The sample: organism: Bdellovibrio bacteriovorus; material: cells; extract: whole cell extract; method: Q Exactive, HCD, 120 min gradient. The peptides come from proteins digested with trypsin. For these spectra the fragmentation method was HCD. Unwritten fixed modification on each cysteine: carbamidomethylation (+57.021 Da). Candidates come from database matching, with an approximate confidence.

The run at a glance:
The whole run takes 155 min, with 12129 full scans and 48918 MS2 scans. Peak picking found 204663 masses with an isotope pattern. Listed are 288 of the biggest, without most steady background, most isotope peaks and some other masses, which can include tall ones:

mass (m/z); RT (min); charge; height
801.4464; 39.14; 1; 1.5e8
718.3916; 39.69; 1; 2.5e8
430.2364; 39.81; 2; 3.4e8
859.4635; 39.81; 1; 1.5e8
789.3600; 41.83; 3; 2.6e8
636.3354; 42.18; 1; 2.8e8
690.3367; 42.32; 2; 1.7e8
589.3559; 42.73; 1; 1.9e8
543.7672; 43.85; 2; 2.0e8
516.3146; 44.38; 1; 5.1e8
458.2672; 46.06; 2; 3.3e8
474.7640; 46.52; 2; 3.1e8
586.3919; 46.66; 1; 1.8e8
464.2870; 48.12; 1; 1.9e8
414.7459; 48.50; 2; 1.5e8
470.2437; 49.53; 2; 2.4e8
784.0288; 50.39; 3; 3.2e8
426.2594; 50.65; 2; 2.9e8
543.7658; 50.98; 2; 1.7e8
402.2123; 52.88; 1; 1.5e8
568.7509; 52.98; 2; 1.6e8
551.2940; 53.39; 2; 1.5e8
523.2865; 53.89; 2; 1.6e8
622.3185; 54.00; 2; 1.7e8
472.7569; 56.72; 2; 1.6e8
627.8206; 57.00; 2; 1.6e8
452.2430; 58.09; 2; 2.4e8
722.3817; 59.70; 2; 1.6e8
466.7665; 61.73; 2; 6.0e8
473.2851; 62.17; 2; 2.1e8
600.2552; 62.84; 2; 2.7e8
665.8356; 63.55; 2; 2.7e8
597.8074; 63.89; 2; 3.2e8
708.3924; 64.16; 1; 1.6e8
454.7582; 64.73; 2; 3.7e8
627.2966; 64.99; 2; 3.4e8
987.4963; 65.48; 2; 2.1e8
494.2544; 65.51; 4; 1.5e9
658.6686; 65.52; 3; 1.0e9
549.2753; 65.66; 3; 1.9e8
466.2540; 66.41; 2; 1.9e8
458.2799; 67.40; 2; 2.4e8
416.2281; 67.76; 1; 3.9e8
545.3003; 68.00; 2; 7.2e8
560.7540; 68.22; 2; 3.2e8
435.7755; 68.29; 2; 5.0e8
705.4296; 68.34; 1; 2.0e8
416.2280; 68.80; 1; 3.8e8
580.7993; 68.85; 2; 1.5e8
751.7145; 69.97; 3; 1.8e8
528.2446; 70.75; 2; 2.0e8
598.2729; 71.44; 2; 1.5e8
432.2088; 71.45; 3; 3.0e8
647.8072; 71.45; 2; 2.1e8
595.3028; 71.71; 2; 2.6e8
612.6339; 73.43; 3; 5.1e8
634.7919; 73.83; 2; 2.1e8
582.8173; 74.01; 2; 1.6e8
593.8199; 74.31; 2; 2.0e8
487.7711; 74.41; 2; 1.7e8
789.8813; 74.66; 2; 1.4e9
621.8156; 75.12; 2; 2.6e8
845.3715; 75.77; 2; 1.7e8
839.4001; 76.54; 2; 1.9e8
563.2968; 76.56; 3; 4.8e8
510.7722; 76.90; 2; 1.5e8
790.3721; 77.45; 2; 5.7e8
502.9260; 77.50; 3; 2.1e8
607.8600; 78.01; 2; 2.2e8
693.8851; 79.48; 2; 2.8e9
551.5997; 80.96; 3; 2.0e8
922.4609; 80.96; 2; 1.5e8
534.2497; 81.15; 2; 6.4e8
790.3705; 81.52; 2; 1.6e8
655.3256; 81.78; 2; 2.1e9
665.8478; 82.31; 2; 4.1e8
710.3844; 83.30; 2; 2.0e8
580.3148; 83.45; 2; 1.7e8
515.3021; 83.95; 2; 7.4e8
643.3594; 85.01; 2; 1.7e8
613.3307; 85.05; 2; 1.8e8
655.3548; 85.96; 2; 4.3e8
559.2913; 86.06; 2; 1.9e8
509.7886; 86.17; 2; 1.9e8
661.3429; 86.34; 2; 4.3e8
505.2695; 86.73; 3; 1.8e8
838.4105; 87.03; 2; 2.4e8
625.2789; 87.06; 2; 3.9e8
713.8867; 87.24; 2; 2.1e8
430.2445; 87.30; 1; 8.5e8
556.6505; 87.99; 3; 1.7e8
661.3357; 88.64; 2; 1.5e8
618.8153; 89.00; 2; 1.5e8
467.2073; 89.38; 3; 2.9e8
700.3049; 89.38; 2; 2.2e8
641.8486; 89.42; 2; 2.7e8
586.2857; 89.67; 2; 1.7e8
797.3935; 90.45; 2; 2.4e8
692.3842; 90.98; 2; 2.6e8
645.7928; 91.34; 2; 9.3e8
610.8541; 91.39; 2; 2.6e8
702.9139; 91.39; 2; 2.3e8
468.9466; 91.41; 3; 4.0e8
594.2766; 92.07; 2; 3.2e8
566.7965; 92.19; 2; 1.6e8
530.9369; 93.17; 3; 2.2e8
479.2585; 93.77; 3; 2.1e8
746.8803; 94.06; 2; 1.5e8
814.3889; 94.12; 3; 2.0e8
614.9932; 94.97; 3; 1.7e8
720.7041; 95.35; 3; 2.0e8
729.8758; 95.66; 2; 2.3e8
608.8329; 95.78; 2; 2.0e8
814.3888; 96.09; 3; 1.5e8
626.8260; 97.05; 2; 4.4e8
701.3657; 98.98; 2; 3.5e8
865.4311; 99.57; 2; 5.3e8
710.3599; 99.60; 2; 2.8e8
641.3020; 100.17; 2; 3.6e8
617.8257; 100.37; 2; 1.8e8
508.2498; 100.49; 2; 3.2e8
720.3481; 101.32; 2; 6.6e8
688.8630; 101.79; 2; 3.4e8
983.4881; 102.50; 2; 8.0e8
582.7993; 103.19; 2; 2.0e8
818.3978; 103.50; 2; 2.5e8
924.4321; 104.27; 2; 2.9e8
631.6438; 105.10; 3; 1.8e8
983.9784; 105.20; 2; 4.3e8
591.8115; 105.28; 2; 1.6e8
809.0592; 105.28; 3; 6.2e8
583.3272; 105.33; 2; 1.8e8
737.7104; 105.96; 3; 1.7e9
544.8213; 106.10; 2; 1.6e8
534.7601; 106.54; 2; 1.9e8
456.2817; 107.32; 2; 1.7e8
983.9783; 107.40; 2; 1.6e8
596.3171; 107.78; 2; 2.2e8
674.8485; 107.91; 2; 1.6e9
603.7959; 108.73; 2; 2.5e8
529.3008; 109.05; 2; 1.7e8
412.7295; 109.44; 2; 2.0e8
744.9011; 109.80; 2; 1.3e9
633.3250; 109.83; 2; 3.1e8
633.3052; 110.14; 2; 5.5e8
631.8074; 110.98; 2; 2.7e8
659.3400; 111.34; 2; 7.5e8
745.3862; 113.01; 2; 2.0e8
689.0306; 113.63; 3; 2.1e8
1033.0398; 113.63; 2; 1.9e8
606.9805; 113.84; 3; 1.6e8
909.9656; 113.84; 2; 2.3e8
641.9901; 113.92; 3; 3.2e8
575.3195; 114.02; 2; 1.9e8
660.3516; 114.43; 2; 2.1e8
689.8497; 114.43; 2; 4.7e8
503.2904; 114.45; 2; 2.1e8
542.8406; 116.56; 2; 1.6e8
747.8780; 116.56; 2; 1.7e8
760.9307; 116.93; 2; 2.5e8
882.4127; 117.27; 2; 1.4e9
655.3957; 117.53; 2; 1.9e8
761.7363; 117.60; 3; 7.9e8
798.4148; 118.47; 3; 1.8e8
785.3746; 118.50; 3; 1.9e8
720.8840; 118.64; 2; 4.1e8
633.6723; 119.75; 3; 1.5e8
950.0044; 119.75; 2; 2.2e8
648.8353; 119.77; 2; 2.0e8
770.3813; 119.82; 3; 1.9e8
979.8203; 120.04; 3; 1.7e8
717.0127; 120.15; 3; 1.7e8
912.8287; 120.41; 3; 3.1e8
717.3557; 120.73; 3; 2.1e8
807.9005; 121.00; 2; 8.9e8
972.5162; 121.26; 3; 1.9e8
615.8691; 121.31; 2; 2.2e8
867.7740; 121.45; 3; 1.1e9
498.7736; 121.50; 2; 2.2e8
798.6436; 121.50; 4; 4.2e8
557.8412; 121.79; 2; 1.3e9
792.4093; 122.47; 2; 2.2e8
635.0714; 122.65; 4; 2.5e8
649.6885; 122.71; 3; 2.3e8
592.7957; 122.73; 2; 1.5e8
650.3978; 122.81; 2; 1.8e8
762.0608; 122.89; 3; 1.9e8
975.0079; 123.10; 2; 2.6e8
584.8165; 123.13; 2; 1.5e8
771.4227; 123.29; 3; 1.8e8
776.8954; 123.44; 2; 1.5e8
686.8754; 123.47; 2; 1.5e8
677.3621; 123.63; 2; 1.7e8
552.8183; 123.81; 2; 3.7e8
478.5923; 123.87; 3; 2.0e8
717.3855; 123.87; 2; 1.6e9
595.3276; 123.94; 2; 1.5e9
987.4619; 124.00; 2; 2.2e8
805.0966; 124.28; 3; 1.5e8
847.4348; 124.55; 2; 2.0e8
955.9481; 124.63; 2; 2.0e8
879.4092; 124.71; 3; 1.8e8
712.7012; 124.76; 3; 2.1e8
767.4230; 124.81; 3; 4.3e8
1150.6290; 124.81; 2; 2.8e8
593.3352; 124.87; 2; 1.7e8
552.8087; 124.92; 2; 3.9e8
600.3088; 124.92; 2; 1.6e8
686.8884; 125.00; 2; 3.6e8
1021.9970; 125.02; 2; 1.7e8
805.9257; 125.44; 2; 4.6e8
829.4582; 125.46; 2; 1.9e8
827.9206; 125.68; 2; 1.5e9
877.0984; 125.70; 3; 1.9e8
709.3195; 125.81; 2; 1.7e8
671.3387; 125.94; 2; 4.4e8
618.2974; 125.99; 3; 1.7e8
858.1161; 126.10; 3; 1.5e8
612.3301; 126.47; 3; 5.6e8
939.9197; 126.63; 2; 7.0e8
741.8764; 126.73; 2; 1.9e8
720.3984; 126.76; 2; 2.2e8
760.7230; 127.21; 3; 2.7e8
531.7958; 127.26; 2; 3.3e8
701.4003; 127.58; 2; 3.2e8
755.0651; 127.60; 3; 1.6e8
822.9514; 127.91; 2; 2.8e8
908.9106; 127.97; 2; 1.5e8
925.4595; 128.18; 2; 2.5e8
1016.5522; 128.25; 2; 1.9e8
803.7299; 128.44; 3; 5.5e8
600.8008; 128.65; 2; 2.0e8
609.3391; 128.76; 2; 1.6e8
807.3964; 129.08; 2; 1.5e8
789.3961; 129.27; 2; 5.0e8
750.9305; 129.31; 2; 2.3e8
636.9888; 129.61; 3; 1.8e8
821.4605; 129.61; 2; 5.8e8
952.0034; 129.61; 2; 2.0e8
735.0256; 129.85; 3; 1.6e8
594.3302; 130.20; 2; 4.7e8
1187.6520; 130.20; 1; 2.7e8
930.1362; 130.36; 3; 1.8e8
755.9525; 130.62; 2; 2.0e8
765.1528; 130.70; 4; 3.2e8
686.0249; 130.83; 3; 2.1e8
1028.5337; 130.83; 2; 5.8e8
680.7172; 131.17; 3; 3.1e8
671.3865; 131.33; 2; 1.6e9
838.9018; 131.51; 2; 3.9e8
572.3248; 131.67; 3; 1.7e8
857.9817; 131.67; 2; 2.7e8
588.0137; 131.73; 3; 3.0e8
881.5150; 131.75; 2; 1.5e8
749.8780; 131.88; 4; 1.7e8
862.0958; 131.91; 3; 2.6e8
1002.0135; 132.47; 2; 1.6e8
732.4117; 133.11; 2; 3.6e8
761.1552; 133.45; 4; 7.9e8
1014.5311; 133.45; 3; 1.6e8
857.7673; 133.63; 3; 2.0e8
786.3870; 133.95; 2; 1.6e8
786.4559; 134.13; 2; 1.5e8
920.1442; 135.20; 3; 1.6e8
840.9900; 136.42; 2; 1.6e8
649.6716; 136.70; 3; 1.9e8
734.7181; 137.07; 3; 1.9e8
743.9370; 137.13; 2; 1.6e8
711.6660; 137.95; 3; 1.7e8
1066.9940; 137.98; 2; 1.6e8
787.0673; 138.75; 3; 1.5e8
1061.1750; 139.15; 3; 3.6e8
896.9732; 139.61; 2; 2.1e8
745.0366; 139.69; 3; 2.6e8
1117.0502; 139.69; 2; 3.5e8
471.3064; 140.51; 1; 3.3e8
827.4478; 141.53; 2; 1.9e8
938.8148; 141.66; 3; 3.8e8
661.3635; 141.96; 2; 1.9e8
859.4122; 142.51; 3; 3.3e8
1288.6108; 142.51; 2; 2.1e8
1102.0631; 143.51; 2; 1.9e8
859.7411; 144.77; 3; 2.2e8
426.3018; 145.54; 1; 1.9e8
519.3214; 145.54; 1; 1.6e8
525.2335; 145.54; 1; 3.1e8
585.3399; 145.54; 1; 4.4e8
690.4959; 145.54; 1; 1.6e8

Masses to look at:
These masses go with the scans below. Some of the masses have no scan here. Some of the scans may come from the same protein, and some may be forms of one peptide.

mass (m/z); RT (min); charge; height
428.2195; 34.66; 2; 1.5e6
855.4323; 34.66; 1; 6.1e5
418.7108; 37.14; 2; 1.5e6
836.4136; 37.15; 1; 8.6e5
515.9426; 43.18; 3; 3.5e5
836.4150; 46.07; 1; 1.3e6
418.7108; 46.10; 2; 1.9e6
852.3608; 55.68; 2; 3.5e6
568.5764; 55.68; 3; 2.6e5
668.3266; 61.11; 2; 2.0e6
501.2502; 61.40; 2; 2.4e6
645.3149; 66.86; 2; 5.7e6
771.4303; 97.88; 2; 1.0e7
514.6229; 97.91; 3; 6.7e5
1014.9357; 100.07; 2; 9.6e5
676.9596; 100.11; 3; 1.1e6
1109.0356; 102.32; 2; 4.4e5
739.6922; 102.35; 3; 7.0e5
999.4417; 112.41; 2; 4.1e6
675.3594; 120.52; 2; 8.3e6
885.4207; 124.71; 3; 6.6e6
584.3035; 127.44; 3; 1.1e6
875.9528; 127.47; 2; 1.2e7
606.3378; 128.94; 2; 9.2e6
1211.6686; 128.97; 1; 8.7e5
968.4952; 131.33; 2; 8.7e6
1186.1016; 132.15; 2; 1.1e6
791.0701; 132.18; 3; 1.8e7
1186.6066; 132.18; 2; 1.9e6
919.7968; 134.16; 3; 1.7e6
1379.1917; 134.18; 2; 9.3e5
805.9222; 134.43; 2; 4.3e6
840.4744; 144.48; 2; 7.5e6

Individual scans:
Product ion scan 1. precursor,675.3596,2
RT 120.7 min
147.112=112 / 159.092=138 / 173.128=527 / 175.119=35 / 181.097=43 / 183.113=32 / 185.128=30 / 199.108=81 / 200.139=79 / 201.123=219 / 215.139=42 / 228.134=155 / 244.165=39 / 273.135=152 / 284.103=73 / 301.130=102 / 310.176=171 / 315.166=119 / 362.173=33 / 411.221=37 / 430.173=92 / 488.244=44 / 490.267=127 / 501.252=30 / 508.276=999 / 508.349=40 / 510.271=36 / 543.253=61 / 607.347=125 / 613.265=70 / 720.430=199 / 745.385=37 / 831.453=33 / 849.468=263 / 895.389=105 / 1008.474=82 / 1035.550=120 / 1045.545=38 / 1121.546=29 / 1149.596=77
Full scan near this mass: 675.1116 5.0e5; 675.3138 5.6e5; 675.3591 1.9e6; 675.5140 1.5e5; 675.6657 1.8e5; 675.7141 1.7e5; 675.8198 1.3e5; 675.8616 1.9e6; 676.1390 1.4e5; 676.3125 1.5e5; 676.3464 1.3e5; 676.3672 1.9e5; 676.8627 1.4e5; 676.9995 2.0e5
Peak identities:
- y4, 508.276
- a2, 173.128
- y7, 849.468
- b2, 201.123
- y6, 720.430
- y2, 310.176
- internal LN, 228.134
- internal NW-CO, 273.135
- Imm-W, 159.092
- y4-H2O, 490.267
- y5, 607.347
- y8, 1035.550
- b3, 315.166
- y1, 147.112
- internal NW, 301.130
- internal NWE, 430.173
- internal PT, 199.108
- internal LN-CO, 200.139
- y9, 1149.596
- b5-NH3, 613.265
- internal LNWE, 543.253
- internal PT-H2O, 181.097
- y3, 411.221
- internal PTY, 362.173
- y7-H2O, 831.453
- b2-H2O, 183.113
- b4, 501.252
Shortlist:
#1 SLNWELVPTYK (almost certain, 99%)
From: Putative serine/threonine protein phosphatase (Bd2641, Q6MJX5)

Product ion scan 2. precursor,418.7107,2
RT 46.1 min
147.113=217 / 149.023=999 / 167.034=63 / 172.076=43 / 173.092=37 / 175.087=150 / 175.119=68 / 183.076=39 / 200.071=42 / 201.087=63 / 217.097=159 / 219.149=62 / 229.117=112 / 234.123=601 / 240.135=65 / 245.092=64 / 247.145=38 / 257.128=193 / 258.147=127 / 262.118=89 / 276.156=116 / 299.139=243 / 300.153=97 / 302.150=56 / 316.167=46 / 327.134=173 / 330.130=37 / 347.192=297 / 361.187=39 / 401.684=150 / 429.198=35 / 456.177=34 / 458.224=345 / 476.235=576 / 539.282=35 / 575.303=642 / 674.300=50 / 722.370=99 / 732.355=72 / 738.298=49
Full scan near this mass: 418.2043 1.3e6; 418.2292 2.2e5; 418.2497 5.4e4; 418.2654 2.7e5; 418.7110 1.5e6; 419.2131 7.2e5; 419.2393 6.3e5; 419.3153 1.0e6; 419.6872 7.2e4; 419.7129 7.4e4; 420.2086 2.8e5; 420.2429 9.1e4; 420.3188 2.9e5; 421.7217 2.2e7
Peak identities:
- y5, 575.303
- a2, 234.123
- y4, 476.235
- y4-H2O, 458.224
- y3, 347.192
- y1, 147.113
- y2-H2O, 258.147
- y2, 276.156
- internal VE, 229.117
- y6, 722.370
- internal VEA, 300.153
- b2, 262.118
- b2-NH3, 245.092
- internal EA, 201.087
- internal FV-CO, 219.149
- b3, 361.187
- internal EA-H2O, 183.076
- internal FV, 247.145
- internal EAE, 330.130
- internal EA-CO, 173.092
- internal VEAE, 429.198
Shortlist:
#1 NFVEAEK (almost certain, 99%)
From: Putative serine/threonine protein phosphatase (Bd2641, Q6MJX5)

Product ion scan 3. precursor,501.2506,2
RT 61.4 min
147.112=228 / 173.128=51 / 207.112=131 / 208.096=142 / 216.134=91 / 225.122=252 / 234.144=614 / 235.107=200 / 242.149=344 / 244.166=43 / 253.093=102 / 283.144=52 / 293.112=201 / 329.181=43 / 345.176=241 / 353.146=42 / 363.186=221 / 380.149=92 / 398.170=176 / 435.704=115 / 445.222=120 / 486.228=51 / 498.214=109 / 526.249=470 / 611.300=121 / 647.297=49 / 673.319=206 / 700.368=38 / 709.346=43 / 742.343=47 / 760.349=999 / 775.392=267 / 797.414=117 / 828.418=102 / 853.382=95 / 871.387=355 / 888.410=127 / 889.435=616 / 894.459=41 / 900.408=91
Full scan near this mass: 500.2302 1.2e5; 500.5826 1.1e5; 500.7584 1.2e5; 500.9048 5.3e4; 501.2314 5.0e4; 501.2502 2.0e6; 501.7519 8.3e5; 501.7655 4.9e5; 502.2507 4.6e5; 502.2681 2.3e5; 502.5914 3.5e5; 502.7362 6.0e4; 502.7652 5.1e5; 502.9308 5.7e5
Peak identities:
- y6, 760.349
- y2, 234.144
- y4, 526.249
- y7-NH3, 871.387
- b2, 242.149
- b2-NH3, 225.122
- y3-H2O, 345.176
- y1, 147.112
- y3, 363.186
- y5, 673.319
- internal YE, 293.112
- internal SF, 235.107
- internal SFY, 398.170
- internal SF-CO, 207.112
- y7, 888.410
- y7-H2O^2, 435.704
- y2-H2O, 216.134
- y6-H2O, 742.343
- b3, 329.181
Shortlist:
#1 LQSFYESK (almost certain, 99%)
From: Putative serine/threonine protein phosphatase (Bd2641, Q6MJX5)

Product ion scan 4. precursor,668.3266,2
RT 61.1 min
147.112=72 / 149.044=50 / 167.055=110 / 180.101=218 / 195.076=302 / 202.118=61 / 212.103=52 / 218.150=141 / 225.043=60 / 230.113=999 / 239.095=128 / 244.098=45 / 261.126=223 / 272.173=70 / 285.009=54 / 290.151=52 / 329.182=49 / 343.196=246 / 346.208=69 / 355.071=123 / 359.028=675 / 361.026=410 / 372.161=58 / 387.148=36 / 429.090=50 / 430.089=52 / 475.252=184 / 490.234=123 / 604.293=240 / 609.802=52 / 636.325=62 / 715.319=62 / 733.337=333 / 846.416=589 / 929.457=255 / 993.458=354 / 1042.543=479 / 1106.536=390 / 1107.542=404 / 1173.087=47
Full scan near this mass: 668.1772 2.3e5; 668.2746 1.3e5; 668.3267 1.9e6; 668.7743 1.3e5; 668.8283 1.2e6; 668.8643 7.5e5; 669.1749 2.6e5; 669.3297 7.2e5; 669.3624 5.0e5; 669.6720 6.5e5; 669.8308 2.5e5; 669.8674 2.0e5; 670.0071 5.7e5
Peak identities:
- b2, 230.113
- y7, 846.416
- y9-CH4SO, 1042.543
- y9+i, 1107.542
- y9, 1106.536
- y8, 993.458
- y6, 733.337
- y8-CH4SO, 929.457
- b3, 343.196
- y5, 604.293
- internal LM[Oxidation], 261.126
- y4, 475.252
- y2, 218.150
- b4, 490.234
- y1, 147.112
- y3, 346.208
- p-CH4SO^2, 636.325
- a2, 202.118
- b2-H2O, 212.103
- y3-NH3, 329.182
- internal EEQ, 387.148
Shortlist:
#1 TQLM[Oxidation]LEEEQAK (almost certain, 99%)
From: Putative serine/threonine protein phosphatase (Bd2641, Q6MJX5)

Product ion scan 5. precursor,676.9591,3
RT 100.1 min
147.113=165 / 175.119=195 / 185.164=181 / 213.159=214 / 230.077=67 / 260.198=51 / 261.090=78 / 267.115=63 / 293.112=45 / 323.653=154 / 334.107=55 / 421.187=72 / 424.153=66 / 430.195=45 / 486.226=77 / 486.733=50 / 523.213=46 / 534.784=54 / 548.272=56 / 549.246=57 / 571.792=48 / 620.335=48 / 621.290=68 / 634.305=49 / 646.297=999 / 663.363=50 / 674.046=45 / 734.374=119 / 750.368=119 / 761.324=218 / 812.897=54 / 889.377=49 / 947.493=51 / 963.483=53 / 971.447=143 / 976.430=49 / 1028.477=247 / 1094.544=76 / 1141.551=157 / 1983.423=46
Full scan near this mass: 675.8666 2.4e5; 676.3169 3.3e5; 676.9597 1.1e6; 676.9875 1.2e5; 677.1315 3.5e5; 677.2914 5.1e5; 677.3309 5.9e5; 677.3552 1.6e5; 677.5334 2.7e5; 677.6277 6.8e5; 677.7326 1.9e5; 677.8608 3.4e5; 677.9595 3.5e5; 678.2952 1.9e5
Peak identities:
- y5, 646.297
- y6, 761.324
- internal VL, 213.159
- y1, 175.119
- internal VL-CO, 185.164
- y5^2, 323.653
- internal ME, 261.090
- y3, 421.187
- internal DN, 230.077
- internal MEY, 424.153
- y4, 549.246
- y7, 889.377
- internal LDNS, 430.195
- internal EY, 293.112
Shortlist:
#1 TSMEYVLDNSQDPQMDR (highly likely, 90%)
From: Putative serine/threonine protein phosphatase (Bd2641, Q6MJX5)

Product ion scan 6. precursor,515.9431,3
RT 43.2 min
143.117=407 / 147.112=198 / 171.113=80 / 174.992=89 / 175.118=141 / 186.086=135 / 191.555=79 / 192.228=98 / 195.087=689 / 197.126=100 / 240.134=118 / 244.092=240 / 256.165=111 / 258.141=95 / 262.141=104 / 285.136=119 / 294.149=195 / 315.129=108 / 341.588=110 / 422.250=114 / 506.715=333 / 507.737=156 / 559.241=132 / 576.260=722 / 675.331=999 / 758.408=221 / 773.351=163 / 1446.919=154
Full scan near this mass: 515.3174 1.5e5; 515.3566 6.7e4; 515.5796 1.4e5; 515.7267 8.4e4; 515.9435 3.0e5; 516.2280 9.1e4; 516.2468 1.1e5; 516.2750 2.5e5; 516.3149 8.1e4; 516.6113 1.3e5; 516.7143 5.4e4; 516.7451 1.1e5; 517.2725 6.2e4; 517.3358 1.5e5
Peak identities:
- y6, 675.331
- y5, 576.260
- b7, 758.408
- y1, 147.112
- y5-NH3, 559.241
- internal NEA, 315.129
- y2, 262.141
- b4^2, 258.141
Shortlist:
#1 KKEEATALVNEADK (highly likely, 90%)
From: Putative serine/threonine protein phosphatase (Bd2641, Q6MJX5)

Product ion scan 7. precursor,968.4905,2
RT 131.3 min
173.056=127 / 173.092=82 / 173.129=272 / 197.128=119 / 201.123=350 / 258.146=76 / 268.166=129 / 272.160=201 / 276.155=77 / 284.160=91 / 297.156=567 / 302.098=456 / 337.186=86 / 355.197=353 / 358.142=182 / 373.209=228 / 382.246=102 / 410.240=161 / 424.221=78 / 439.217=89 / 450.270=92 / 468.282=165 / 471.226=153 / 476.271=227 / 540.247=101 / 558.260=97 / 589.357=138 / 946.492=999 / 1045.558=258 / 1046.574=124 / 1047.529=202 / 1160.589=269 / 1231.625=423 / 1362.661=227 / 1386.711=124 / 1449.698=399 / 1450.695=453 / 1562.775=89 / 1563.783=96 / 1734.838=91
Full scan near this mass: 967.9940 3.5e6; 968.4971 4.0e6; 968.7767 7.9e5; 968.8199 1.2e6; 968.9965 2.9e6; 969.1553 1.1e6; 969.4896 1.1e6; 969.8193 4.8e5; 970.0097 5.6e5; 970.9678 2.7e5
Peak identities:
- y8, 946.492
- y13+i, 1450.695
- y11, 1231.625
- y13, 1449.698
- b4-H2O, 355.197
- b2, 201.123
- a2, 173.129
- y10, 1160.589
- y9, 1045.558
- b4, 373.209
- y4, 476.271
- y12, 1362.661
- b3, 272.160
- internal PME, 358.142
- b5-H2O, 468.282
- internal PMEL, 471.226
- y5, 589.357
- internal VP, 197.128
- internal PMELS, 558.260
- y14+i, 1563.783
- y14, 1562.775
- internal AT, 173.092
- y2, 276.155
- y2-H2O, 258.146
Shortlist:
#1 SLATLSMADVPMELSLEK with an M+1 precursor (highly likely, 90%)
From: Putative serine/threonine protein phosphatase (Bd2641, Q6MJX5)

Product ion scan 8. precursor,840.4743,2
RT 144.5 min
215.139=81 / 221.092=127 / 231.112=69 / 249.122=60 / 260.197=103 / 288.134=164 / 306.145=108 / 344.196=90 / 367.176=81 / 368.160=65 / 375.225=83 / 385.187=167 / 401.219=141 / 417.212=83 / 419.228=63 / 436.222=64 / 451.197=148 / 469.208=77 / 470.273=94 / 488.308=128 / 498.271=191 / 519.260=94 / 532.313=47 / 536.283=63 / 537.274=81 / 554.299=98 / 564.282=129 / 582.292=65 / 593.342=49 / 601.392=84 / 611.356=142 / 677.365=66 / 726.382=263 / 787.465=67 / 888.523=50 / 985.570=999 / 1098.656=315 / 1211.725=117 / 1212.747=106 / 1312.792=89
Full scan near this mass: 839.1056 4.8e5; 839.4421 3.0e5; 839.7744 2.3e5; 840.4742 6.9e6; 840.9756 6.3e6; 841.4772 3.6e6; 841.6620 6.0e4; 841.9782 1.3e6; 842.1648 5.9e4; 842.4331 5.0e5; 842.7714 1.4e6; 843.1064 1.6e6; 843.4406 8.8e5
Peak identities:
- y8, 985.570
- y9, 1098.656
- internal PTWILD, 726.382
- internal LPTW, 498.271
- internal PTW, 385.187
- internal TW, 288.134
- b4-H2O, 451.197
- internal PTWIL, 611.356
- internal TWI, 401.219
- b5-H2O, 564.282
- y4, 488.308
- b2, 221.092
- internal GFT, 306.145
- y2, 260.197
- a5, 554.299
- y11, 1312.792
- y5, 601.392
- y3, 375.225
- internal TL, 215.139
- internal PTW-H2O, 367.176
- b4, 469.208
- internal FT-H2O, 231.112
- y6, 787.465
- b6-H2O, 677.365
- b5, 582.292
- b3, 368.160
- internal GFTL, 419.228
- internal FT, 249.122
- y7, 888.523
Shortlist:
#1 YGFTLLPTWILDLK (almost certain, 99%)
From: Putative serine/threonine protein phosphatase (Bd2641, Q6MJX5)

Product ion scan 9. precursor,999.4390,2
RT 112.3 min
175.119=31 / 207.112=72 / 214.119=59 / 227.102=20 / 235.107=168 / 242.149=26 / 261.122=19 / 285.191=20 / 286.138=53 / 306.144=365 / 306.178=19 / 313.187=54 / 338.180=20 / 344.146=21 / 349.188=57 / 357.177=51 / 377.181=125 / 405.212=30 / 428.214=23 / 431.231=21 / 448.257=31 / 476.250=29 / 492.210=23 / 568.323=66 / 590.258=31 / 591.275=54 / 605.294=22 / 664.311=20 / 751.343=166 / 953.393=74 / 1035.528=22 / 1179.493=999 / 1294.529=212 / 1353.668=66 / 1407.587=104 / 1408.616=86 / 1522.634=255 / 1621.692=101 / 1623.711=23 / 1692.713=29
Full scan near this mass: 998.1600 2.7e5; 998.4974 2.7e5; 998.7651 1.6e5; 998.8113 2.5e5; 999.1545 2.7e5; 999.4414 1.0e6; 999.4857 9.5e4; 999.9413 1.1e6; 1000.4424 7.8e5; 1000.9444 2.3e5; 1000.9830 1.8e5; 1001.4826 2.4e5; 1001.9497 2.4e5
Peak identities:
- y9, 1179.493
- b3, 306.144
- y12, 1522.634
- y10, 1294.529
- b2, 235.107
- y5, 751.343
- b4, 377.181
- y11, 1407.587
- y13, 1621.692
- y7, 953.393
- a2, 207.112
- internal AAA, 214.119
- a4, 349.188
- internal AAAV, 313.187
- b6, 591.275
- internal AVD, 286.138
- internal AAVD, 357.177
- a5, 448.257
- y1, 175.119
- y9^2, 590.258
- y14, 1692.713
- b5, 476.250
- internal AAV, 242.149
- internal DLD, 344.146
- internal PE, 227.102
- y4, 664.311
- y2, 338.180
Shortlist:
#1 YAAAVDLDPESDSYYYR (almost certain, 99%)
From: Putative serine/threonine protein phosphatase (Bd2641, Q6MJX5)

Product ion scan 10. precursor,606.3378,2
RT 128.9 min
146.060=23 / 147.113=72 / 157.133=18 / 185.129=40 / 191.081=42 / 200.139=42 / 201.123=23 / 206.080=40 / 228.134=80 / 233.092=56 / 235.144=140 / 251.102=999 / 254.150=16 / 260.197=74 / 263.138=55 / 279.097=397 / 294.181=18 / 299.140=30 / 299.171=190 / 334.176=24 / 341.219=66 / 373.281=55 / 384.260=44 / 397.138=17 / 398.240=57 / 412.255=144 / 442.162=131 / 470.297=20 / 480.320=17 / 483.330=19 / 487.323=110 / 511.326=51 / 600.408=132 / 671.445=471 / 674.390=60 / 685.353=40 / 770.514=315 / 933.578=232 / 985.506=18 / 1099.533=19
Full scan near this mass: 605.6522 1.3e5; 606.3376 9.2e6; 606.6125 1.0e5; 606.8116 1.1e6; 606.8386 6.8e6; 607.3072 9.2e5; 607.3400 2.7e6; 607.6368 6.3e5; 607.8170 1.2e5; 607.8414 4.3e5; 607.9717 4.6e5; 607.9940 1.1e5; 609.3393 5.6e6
Peak identities:
- a2, 251.102
- y6, 671.445
- b2, 279.097
- y7, 770.514
- y8, 933.578
- internal ALN, 299.171
- internal ALNL, 412.255
- internal YV-CO, 235.144
- y5, 600.408
- b3, 442.162
- y4, 487.323
- internal LN, 228.134
- y2, 260.197
- y1, 147.113
- internal LNL, 341.219
- internal VALN, 398.240
- y3, 373.281
- internal YV, 263.138
- internal LN-CO, 200.139
- internal AL, 185.129
- internal YVA, 334.176
- y4-NH3, 470.297
- internal AL-CO, 157.133
Shortlist:
#1 DYYVALNLLK (almost certain, 99%)
From: Putative serine/threonine protein phosphatase (Bd2641, Q6MJX5)

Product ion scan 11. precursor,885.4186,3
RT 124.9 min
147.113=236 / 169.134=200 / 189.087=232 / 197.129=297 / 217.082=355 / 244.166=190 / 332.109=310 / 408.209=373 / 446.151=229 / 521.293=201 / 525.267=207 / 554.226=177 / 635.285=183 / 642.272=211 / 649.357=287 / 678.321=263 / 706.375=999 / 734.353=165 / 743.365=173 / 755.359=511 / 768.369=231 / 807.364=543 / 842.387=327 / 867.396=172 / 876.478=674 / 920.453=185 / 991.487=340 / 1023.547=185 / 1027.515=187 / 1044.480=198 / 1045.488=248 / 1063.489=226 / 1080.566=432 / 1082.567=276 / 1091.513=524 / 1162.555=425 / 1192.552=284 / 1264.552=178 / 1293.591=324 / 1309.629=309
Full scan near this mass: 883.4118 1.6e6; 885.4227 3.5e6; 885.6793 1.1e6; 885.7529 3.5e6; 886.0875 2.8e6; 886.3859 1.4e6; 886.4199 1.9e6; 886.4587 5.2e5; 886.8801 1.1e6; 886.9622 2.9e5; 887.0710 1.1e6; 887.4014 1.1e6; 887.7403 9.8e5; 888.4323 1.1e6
Peak identities:
- y6, 807.364
- y9, 1091.513
- b7, 755.359
- y10, 1162.555
- b2, 217.082
- b8, 842.387
- y11, 1309.629
- y5, 678.321
- y1, 147.113
- a2, 189.087
- b4, 446.151
- b6, 642.272
- y9-CH4SO, 1027.515
- y7, 920.453
- y6-CH4SO, 743.365
Shortlist:
#1 SENDPVLSPTASFFAGNIEM[Oxidation]QQQK (almost certain, 99%)
From: Putative serine/threonine protein phosphatase (Bd2641, Q6MJX5)

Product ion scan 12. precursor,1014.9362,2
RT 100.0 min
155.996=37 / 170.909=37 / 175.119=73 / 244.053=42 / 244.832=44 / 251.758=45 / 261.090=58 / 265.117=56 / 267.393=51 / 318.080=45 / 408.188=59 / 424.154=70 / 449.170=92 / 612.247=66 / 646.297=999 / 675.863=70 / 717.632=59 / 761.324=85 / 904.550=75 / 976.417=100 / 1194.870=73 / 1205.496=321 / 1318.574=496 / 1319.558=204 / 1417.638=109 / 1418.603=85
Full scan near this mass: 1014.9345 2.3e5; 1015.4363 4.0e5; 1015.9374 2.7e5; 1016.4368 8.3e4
The same neutral mass as scan 5, at another charge and at about the same time. Shared peaks include scan 5's y1, y5 and y6.
Peak identities:
- y5, 646.297
- y11, 1318.574
- y10, 1205.496
- y12, 1417.638
- y8, 976.417
- b4, 449.170
- y6, 761.324
- y1, 175.119
- internal MEY, 424.154
- internal ME, 261.090
Shortlist:
#1 TSMEYVLDNSQDPQMDR (almost certain, 99%)
From: Putative serine/threonine protein phosphatase (Bd2641, Q6MJX5)

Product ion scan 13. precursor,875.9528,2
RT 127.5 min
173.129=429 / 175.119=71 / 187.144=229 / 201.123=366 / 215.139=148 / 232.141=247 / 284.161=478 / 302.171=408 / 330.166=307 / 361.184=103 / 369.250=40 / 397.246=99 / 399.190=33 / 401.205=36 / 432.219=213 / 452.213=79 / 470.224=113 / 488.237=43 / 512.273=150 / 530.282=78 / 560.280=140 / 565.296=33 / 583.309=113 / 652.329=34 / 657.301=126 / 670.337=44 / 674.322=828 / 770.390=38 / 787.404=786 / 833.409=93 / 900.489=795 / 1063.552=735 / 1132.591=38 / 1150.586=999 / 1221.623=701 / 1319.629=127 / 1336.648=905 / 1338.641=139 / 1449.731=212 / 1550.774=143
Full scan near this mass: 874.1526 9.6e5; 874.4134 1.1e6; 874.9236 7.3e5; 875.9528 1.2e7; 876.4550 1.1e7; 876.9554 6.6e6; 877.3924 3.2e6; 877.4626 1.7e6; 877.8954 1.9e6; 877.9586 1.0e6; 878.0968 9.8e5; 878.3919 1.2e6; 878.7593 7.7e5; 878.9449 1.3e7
Peak identities:
- y10, 1150.586
- y12, 1336.648
- y6, 674.322
- y8, 900.489
- y7, 787.404
- y9, 1063.552
- y11, 1221.623
- b3-H2O, 284.161
- a2, 173.129
- b3, 302.171
- b2, 201.123
- internal TLD, 330.166
- y2, 232.141
- internal LT-CO, 187.144
- y4, 432.219
- y13, 1449.731
- b5-H2O, 512.273
- internal LT, 215.139
- y14, 1550.774
- y5, 560.280
- y12-NH3, 1319.629
- y6-NH3, 657.301
- b6-H2O, 583.309
- y3, 361.184
- b4-H2O, 397.246
- b8-H2O, 833.409
- b5, 530.282
- y1, 175.119
- b7-H2O, 670.337
- internal TLDA, 401.205
Shortlist:
#1 SLTLDASYLINQAEGR (almost certain, 99%)
From: Putative serine/threonine protein phosphatase (Bd2641, Q6MJX5)

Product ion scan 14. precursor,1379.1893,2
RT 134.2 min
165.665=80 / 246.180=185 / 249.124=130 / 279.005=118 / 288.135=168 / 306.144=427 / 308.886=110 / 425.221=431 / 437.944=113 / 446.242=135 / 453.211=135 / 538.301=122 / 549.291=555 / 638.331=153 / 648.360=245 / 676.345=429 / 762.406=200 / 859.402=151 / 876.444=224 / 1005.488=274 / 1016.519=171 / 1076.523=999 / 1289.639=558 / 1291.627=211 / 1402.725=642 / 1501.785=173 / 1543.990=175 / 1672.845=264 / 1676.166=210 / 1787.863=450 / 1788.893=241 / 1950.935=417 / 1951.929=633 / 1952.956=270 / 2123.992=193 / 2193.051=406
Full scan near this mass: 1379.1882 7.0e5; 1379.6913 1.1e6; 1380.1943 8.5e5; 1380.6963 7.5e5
Peak identities:
- y10, 1076.523
- y13, 1402.725
- y18+i, 1951.929
- y12, 1289.639
- y5, 549.291
- y17, 1787.863
- a4, 425.221
- b7-H2O, 676.345
- b3, 306.144
- y18, 1950.935
- y9, 1005.488
- y16, 1672.845
- y6, 648.360
- y8, 876.444
- y7, 762.406
- y2, 246.180
- y14, 1501.785
- b3-H2O, 288.135
- y8-NH3, 859.402
- b4, 453.211
- b2, 249.124
Shortlist:
#1 FTGFIGAIYDGNVLNVAENNVSTDVK (almost certain, 99%)
From: Putative serine/threonine protein phosphatase (Bd2641, Q6MJX5)

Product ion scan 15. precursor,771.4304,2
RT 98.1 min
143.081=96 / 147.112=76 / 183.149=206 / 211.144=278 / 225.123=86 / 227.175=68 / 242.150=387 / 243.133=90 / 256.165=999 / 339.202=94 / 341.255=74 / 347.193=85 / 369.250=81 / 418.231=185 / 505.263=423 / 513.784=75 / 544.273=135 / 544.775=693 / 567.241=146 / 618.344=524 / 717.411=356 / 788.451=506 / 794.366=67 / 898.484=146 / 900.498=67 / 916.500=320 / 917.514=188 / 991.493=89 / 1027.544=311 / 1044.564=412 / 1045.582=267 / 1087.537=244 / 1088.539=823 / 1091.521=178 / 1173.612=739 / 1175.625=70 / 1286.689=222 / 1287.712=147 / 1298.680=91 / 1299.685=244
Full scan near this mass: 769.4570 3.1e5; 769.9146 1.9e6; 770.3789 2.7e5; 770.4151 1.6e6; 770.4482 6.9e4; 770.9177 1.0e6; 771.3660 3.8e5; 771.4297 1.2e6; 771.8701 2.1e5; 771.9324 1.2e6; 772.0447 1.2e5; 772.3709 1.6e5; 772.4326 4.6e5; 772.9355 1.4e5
Peak identities:
- b3, 256.165
- y11, 1173.612
- y6, 618.344
- y8, 788.451
- y5, 505.263
- y10, 1044.564
- y7, 717.411
- y9, 916.500
- y10-NH3, 1027.544
- y12, 1286.689
- y4, 418.231
- b2, 143.081
- internal LE, 243.133
- internal LE-H2O, 225.123
- y3, 347.193
- b4, 369.250
- y1, 147.112
- y10-H2O^2, 513.784
- a4, 341.255
- internal LL, 227.175
Shortlist:
#1 AALLEQQAVLSAAEK (almost certain, 99%)
From: Putative serine/threonine protein phosphatase (Bd2641, Q6MJX5)

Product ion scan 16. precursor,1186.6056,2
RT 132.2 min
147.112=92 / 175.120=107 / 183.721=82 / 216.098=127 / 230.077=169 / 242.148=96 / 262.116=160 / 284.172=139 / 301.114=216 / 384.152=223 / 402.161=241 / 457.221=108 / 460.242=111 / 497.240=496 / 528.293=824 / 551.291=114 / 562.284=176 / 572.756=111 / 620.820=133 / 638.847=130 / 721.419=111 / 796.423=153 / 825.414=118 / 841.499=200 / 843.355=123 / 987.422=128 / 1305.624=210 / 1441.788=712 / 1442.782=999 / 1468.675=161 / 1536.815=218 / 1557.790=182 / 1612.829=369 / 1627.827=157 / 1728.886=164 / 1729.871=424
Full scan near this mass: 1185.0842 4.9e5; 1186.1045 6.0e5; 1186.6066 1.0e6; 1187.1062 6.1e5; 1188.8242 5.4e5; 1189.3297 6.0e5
Peak identities:
- y12+i, 1442.782
- y4, 528.293
- y12, 1441.788
- b5-H2O, 497.240
- b4, 402.161
- b4-H2O, 384.152
- b3, 301.114
- y7, 841.499
- b2, 230.077
- y15, 1728.886
- y14, 1627.827
- y2, 284.172
- internal LQ, 242.148
- y1, 147.112
Shortlist:
#1 DNATLQTADPLQFDLSLPFHK with an M+1 precursor (almost certain, 99%)
From: Putative serine/threonine protein phosphatase (Bd2641, Q6MJX5)

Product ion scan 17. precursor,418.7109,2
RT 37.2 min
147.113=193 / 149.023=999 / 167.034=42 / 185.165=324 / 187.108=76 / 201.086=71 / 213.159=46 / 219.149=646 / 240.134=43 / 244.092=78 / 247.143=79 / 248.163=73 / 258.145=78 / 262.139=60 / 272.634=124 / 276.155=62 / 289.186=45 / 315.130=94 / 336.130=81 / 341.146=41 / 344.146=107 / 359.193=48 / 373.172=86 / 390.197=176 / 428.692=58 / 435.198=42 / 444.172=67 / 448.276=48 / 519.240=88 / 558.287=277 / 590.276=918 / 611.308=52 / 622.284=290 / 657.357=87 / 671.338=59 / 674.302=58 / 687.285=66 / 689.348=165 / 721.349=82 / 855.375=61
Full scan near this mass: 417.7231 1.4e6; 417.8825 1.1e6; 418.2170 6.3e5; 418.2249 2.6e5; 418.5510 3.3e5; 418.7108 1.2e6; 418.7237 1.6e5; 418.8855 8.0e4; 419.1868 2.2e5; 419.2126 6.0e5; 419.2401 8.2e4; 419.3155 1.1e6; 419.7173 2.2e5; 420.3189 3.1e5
Peak identities:
- y5, 590.276
- a2, 219.149
- y1, 147.113
- y3, 390.197
- y6, 689.348
- internal AEN, 315.130
- y4, 519.240
- y3-NH3, 373.172
- b2, 247.143
- internal EN, 244.092
- y2-H2O, 258.145
- internal AE, 201.086
- internal AENE, 444.172
- y2, 276.155
- y6-H2O, 671.338
Shortlist:
#1 FVAENEK (almost certain, 99%)
From: Putative serine/threonine protein phosphatase (Bd2641, Q6MJX5)

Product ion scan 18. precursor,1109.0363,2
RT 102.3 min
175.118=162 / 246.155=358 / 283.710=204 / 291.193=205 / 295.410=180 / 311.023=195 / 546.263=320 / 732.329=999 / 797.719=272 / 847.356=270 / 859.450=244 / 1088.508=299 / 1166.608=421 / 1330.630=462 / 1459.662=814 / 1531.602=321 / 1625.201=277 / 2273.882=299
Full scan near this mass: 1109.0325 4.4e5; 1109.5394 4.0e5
Peak identities:
- y8, 732.329
- y14, 1459.662
- y13, 1330.630
- y2, 246.155
- y6, 546.263
- y11, 1088.508
- y9, 847.356
- y1, 175.118
Shortlist:
#1 ISQTQSLEIELQDGEGGADAR (highly likely, 90%)
From: Putative serine/threonine protein phosphatase (Bd2641, Q6MJX5)

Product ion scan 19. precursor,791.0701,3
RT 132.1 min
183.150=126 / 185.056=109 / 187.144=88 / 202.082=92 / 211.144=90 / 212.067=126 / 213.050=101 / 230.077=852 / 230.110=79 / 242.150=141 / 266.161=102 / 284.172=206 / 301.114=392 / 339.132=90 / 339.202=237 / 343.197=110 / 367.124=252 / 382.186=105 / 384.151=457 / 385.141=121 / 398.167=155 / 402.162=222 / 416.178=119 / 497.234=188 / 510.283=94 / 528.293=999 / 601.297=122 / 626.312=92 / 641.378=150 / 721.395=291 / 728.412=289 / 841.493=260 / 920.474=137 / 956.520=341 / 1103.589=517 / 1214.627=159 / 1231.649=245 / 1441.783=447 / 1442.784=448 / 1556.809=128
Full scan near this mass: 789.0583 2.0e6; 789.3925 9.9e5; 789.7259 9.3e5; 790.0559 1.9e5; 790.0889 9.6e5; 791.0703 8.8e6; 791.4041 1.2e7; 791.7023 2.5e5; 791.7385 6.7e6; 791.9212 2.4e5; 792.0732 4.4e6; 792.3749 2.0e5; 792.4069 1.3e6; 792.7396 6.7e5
Peak identities:
- y4, 528.293
- b2, 230.077
- y9, 1103.589
- b4-H2O, 384.151
- y12+i, 1442.784
- y12, 1441.783
- b3, 301.114
- y8, 956.520
- y12^2, 721.395
- y6, 728.412
- y7, 841.493
- y10, 1231.649
- internal PLQ, 339.202
- b4, 402.162
- y2, 284.172
- b5-H2O, 497.234
- y10-NH3, 1214.627
- y5, 641.378
- internal LQ, 242.150
- y16-NH3^2, 920.474
- y13, 1556.809
- internal PL-CO, 183.150
- b2-H2O, 212.067
- internal PLQFD, 601.297
- internal QTAD, 416.178
- internal TLQ, 343.197
- internal PFH, 382.186
- y2-H2O, 266.161
- b2-NH3, 213.050
- y4-H2O, 510.283
- a2, 202.082
- internal PL, 211.144
Shortlist:
#1 DNATLQTADPLQFDLSLPFHK (almost certain, 99%)
From: Putative serine/threonine protein phosphatase (Bd2641, Q6MJX5)

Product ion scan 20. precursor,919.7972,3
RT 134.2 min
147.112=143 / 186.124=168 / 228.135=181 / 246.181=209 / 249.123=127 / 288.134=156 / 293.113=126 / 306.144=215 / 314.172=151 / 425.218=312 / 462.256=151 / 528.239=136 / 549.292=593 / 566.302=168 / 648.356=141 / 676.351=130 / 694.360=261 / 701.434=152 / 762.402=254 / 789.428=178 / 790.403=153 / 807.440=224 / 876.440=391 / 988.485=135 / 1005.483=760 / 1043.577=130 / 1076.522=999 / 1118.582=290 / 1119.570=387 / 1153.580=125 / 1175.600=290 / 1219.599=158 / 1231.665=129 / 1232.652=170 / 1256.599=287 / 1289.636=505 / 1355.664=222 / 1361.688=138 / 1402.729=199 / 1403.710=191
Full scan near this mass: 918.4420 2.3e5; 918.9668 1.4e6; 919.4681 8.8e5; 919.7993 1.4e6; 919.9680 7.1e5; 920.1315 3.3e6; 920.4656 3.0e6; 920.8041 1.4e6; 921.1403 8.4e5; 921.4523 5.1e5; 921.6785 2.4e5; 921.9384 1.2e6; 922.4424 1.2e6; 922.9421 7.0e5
The same neutral mass as scan 14, at another charge and at about the same time. Shared peaks include scan 14's y5, y6, y7, y8, y9, y10, y12 and y13.
Peak identities:
- y10, 1076.522
- y9, 1005.483
- y5, 549.292
- y12, 1289.636
- y8, 876.440
- y11, 1175.600
- b12, 1256.599
- b7, 694.360
- y7, 762.402
- b8, 807.440
- b13, 1355.664
- b3, 306.144
- y2, 246.181
- y13, 1402.729
- internal LN, 228.135
- b8-H2O, 789.428
- b5, 566.302
- b3-H2O, 288.134
- y4, 462.256
- y1, 147.112
- y6, 648.356
- b7-H2O, 676.351
- b2, 249.123
Shortlist:
#1 FTGFIGAIYDGNVLNVAENNVSTDVK (almost certain, 99%)
From: Putative serine/threonine protein phosphatase (Bd2641, Q6MJX5)

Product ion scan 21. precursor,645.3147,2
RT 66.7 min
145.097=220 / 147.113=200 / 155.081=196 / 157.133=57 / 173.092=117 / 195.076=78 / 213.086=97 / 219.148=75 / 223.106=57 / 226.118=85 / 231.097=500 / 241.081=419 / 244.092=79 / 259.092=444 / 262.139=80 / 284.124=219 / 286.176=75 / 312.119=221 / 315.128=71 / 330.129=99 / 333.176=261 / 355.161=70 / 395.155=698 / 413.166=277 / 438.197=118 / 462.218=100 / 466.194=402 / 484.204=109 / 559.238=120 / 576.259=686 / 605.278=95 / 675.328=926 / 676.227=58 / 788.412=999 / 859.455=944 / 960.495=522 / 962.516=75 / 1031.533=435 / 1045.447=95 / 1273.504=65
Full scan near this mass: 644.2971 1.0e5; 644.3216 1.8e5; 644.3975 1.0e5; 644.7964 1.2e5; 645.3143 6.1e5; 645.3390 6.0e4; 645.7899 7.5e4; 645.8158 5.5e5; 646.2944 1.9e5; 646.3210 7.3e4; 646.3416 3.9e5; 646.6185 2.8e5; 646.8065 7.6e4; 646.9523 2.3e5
Against scan 6, the neutral mass is about 256.19 Da lighter. Recurring here: that scan's y1, y2, y5 and y6.
Peak identities:
- y7, 788.412
- y8, 859.455
- y6, 675.328
- y5, 576.259
- y9, 960.495
- a2, 231.097
- b2, 259.092
- y10, 1031.533
- b2-H2O, 241.081
- b4-H2O, 413.166
- y3, 333.176
- b3-H2O, 312.119
- internal AT-CO, 145.097
- y1, 147.113
- internal AT-H2O, 155.081
- y5-NH3, 559.238
- internal AT, 173.092
- b5-H2O, 484.204
- y4, 462.218
- b3, 330.129
- y2, 262.139
- internal NE, 244.092
- internal TAL, 286.176
- internal NEA, 315.128
Shortlist:
#1 EEATALVNEADK (almost certain, 99%)
From: Putative serine/threonine protein phosphatase (Bd2641, Q6MJX5)

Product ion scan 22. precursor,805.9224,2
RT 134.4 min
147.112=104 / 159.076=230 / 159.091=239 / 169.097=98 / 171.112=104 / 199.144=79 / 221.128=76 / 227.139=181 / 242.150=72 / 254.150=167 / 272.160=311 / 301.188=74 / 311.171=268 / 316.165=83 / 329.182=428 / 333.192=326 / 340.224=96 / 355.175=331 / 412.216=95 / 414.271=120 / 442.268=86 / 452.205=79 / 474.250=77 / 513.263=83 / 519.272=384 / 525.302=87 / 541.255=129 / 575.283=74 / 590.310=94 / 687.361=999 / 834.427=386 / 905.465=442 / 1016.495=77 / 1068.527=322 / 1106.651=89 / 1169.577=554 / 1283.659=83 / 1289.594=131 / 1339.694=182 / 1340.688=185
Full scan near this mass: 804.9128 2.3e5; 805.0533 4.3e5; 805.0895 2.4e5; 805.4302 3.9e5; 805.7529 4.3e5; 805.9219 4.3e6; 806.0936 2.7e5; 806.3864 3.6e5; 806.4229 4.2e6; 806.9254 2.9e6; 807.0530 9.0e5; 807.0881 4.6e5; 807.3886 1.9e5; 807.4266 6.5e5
Peak identities:
- y5, 687.361
- y9, 1169.577
- y7, 905.465
- b4, 329.182
- y6, 834.427
- y3, 519.272
- internal PAW, 355.175
- y2, 333.192
- y8, 1068.527
- b3, 272.160
- b4-H2O, 311.171
- Imm-W, 159.091
- b2, 159.076
- y11+i, 1340.688
- y11, 1339.694
- b3-H2O, 254.150
- internal PAWW, 541.255
- a5, 414.271
- internal LG, 171.112
- y1, 147.112
- internal PA, 169.097
- y4, 590.310
- b6-H2O, 525.302
- b5, 442.268
- y2-NH3, 316.165
- a4, 301.188
- internal ALG, 242.150
Shortlist:
#1 SALGLTYAFPAWWK (almost certain, 99%)
From: Putative serine/threonine protein phosphatase (Bd2641, Q6MJX5)

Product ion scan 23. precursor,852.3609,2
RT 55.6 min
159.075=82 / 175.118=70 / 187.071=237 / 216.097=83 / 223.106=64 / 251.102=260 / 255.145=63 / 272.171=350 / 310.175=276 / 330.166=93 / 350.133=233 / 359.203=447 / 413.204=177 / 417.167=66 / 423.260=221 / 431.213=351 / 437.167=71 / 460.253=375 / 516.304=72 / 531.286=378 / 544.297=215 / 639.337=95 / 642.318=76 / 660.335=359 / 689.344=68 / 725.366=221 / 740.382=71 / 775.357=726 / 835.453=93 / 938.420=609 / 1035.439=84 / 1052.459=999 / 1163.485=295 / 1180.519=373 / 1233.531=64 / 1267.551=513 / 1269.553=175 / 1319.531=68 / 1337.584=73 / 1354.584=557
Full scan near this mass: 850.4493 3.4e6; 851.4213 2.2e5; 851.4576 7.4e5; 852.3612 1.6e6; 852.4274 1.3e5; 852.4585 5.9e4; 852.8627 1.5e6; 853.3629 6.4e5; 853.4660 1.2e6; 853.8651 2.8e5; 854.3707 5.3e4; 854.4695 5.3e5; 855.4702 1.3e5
Peak identities:
- y9, 1052.459
- y7, 775.357
- y8, 938.420
- y12, 1354.584
- y11, 1267.551
- y3, 359.203
- y5, 531.286
- y4, 460.253
- y10, 1180.519
- y6, 660.335
- y2, 272.171
- y10-NH3, 1163.485
- internal YS, 251.102
- b2, 187.071
- b3, 350.133
- y9-NH3, 1035.439
- internal SQ, 216.097
- a2, 159.075
- y6-H2O, 642.318
- b4, 437.167
- y1, 175.118
- internal YS-CO, 223.106
- y2-NH3, 255.145
Shortlist:
#1 GEYSSQNYDEATSPR (almost certain, 99%)
From: Putative serine/threonine protein phosphatase (Bd2641, Q6MJX5)

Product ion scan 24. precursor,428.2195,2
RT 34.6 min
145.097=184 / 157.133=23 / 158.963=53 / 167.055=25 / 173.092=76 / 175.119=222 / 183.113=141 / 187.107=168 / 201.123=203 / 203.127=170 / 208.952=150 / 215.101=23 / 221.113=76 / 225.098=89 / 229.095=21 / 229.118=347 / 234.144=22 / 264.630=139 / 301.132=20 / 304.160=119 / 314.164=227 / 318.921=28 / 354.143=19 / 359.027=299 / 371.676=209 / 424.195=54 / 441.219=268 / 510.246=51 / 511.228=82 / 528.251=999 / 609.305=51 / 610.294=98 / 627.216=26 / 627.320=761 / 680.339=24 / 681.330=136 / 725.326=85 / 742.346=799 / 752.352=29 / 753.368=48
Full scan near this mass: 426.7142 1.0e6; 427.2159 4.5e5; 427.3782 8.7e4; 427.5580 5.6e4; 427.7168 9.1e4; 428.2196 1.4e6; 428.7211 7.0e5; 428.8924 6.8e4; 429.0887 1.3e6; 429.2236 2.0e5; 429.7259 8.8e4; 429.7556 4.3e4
Peak identities:
- y4, 528.251
- y6, 742.346
- y5, 627.320
- b2, 229.118
- y3, 441.219
- y5^2, 314.164
- y1, 175.119
- y6^2, 371.676
- a2, 201.123
- internal VS, 187.107
- y4^2, 264.630
- y2, 304.160
- y5-NH3, 610.294
- internal SH, 225.098
- y6-NH3, 725.326
- y4-NH3, 511.228
- y3-NH3, 424.195
- y5-H2O, 609.305
- y4-H2O, 510.246
- internal DV, 215.101
- internal SHE, 354.143
Shortlist:
#1 LDVSHER (almost certain, 99%)
From: Putative serine/threonine protein phosphatase (Bd2641, Q6MJX5)

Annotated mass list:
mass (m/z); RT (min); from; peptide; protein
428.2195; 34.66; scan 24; LDVSHER; Putative serine/threonine protein phosphatase (Q6MJX5)
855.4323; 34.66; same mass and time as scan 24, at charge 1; LDVSHER; Putative serine/threonine protein phosphatase (Q6MJX5)
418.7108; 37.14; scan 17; FVAENEK; Putative serine/threonine protein phosphatase (Q6MJX5)
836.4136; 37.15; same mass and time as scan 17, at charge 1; FVAENEK; Putative serine/threonine protein phosphatase (Q6MJX5)
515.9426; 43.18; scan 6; KKEEATALVNEADK; Putative serine/threonine protein phosphatase (Q6MJX5)
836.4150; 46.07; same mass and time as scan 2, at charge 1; NFVEAEK; Putative serine/threonine protein phosphatase (Q6MJX5)
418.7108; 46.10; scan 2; NFVEAEK; Putative serine/threonine protein phosphatase (Q6MJX5)
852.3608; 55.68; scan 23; GEYSSQNYDEATSPR; Putative serine/threonine protein phosphatase (Q6MJX5)
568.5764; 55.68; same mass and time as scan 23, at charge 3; GEYSSQNYDEATSPR; Putative serine/threonine protein phosphatase (Q6MJX5)
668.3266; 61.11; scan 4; TQLM[Oxidation]LEEEQAK; Putative serine/threonine protein phosphatase (Q6MJX5)
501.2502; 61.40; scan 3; LQSFYESK; Putative serine/threonine protein phosphatase (Q6MJX5)
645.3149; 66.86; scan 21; EEATALVNEADK; Putative serine/threonine protein phosphatase (Q6MJX5)
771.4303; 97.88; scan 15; AALLEQQAVLSAAEK; Putative serine/threonine protein phosphatase (Q6MJX5)
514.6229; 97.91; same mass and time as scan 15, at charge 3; AALLEQQAVLSAAEK; Putative serine/threonine protein phosphatase (Q6MJX5)
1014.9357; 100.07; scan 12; TSMEYVLDNSQDPQMDR; Putative serine/threonine protein phosphatase (Q6MJX5)
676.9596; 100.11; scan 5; TSMEYVLDNSQDPQMDR; Putative serine/threonine protein phosphatase (Q6MJX5)
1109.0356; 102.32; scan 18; ISQTQSLEIELQDGEGGADAR; Putative serine/threonine protein phosphatase (Q6MJX5)
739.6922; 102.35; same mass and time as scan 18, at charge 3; ISQTQSLEIELQDGEGGADAR; Putative serine/threonine protein phosphatase (Q6MJX5)
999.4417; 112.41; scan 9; YAAAVDLDPESDSYYYR; Putative serine/threonine protein phosphatase (Q6MJX5)
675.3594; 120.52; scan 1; SLNWELVPTYK; Putative serine/threonine protein phosphatase (Q6MJX5)
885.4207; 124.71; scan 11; SENDPVLSPTASFFAGNIEM[Oxidation]QQQK; Putative serine/threonine protein phosphatase (Q6MJX5)
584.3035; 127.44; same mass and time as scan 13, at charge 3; SLTLDASYLINQAEGR; Putative serine/threonine protein phosphatase (Q6MJX5)
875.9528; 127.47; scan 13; SLTLDASYLINQAEGR; Putative serine/threonine protein phosphatase (Q6MJX5)
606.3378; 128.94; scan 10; DYYVALNLLK; Putative serine/threonine protein phosphatase (Q6MJX5)
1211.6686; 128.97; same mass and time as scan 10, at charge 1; DYYVALNLLK; Putative serine/threonine protein phosphatase (Q6MJX5)
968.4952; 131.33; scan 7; SLATLSMADVPMELSLEK with an M+1 precursor; Putative serine/threonine protein phosphatase (Q6MJX5)
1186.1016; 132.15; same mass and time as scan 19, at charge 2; DNATLQTADPLQFDLSLPFHK; Putative serine/threonine protein phosphatase (Q6MJX5)
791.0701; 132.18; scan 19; DNATLQTADPLQFDLSLPFHK; Putative serine/threonine protein phosphatase (Q6MJX5)
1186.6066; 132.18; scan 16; DNATLQTADPLQFDLSLPFHK with an M+1 precursor; Putative serine/threonine protein phosphatase (Q6MJX5)
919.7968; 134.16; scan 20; FTGFIGAIYDGNVLNVAENNVSTDVK; Putative serine/threonine protein phosphatase (Q6MJX5)
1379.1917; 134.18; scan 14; FTGFIGAIYDGNVLNVAENNVSTDVK; Putative serine/threonine protein phosphatase (Q6MJX5)
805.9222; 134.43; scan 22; SALGLTYAFPAWWK; Putative serine/threonine protein phosphatase (Q6MJX5)
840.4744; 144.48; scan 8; YGFTLLPTWILDLK; Putative serine/threonine protein phosphatase (Q6MJX5)

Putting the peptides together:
- Scans 1, 2, 3, 4, 5, 6, 7, 8, 9, 10, 11, 12, 13, 14, 15, 16, 17, 18, 19, 20, 21, 22, 23 and 24: 21 peptides of Putative serine/threonine protein phosphatase (Bd2641, Q6MJX5). These scans cover residues 27-47, 127-133, 174-184, 187-201, 204-217, 223-229, 231-247, 261-288, 304-327, 333-349, 361-368, 374-399, 439-459, 467-477, 515-521, 538-551, 555-570, 577-590 and 597-611 of its 668 residues.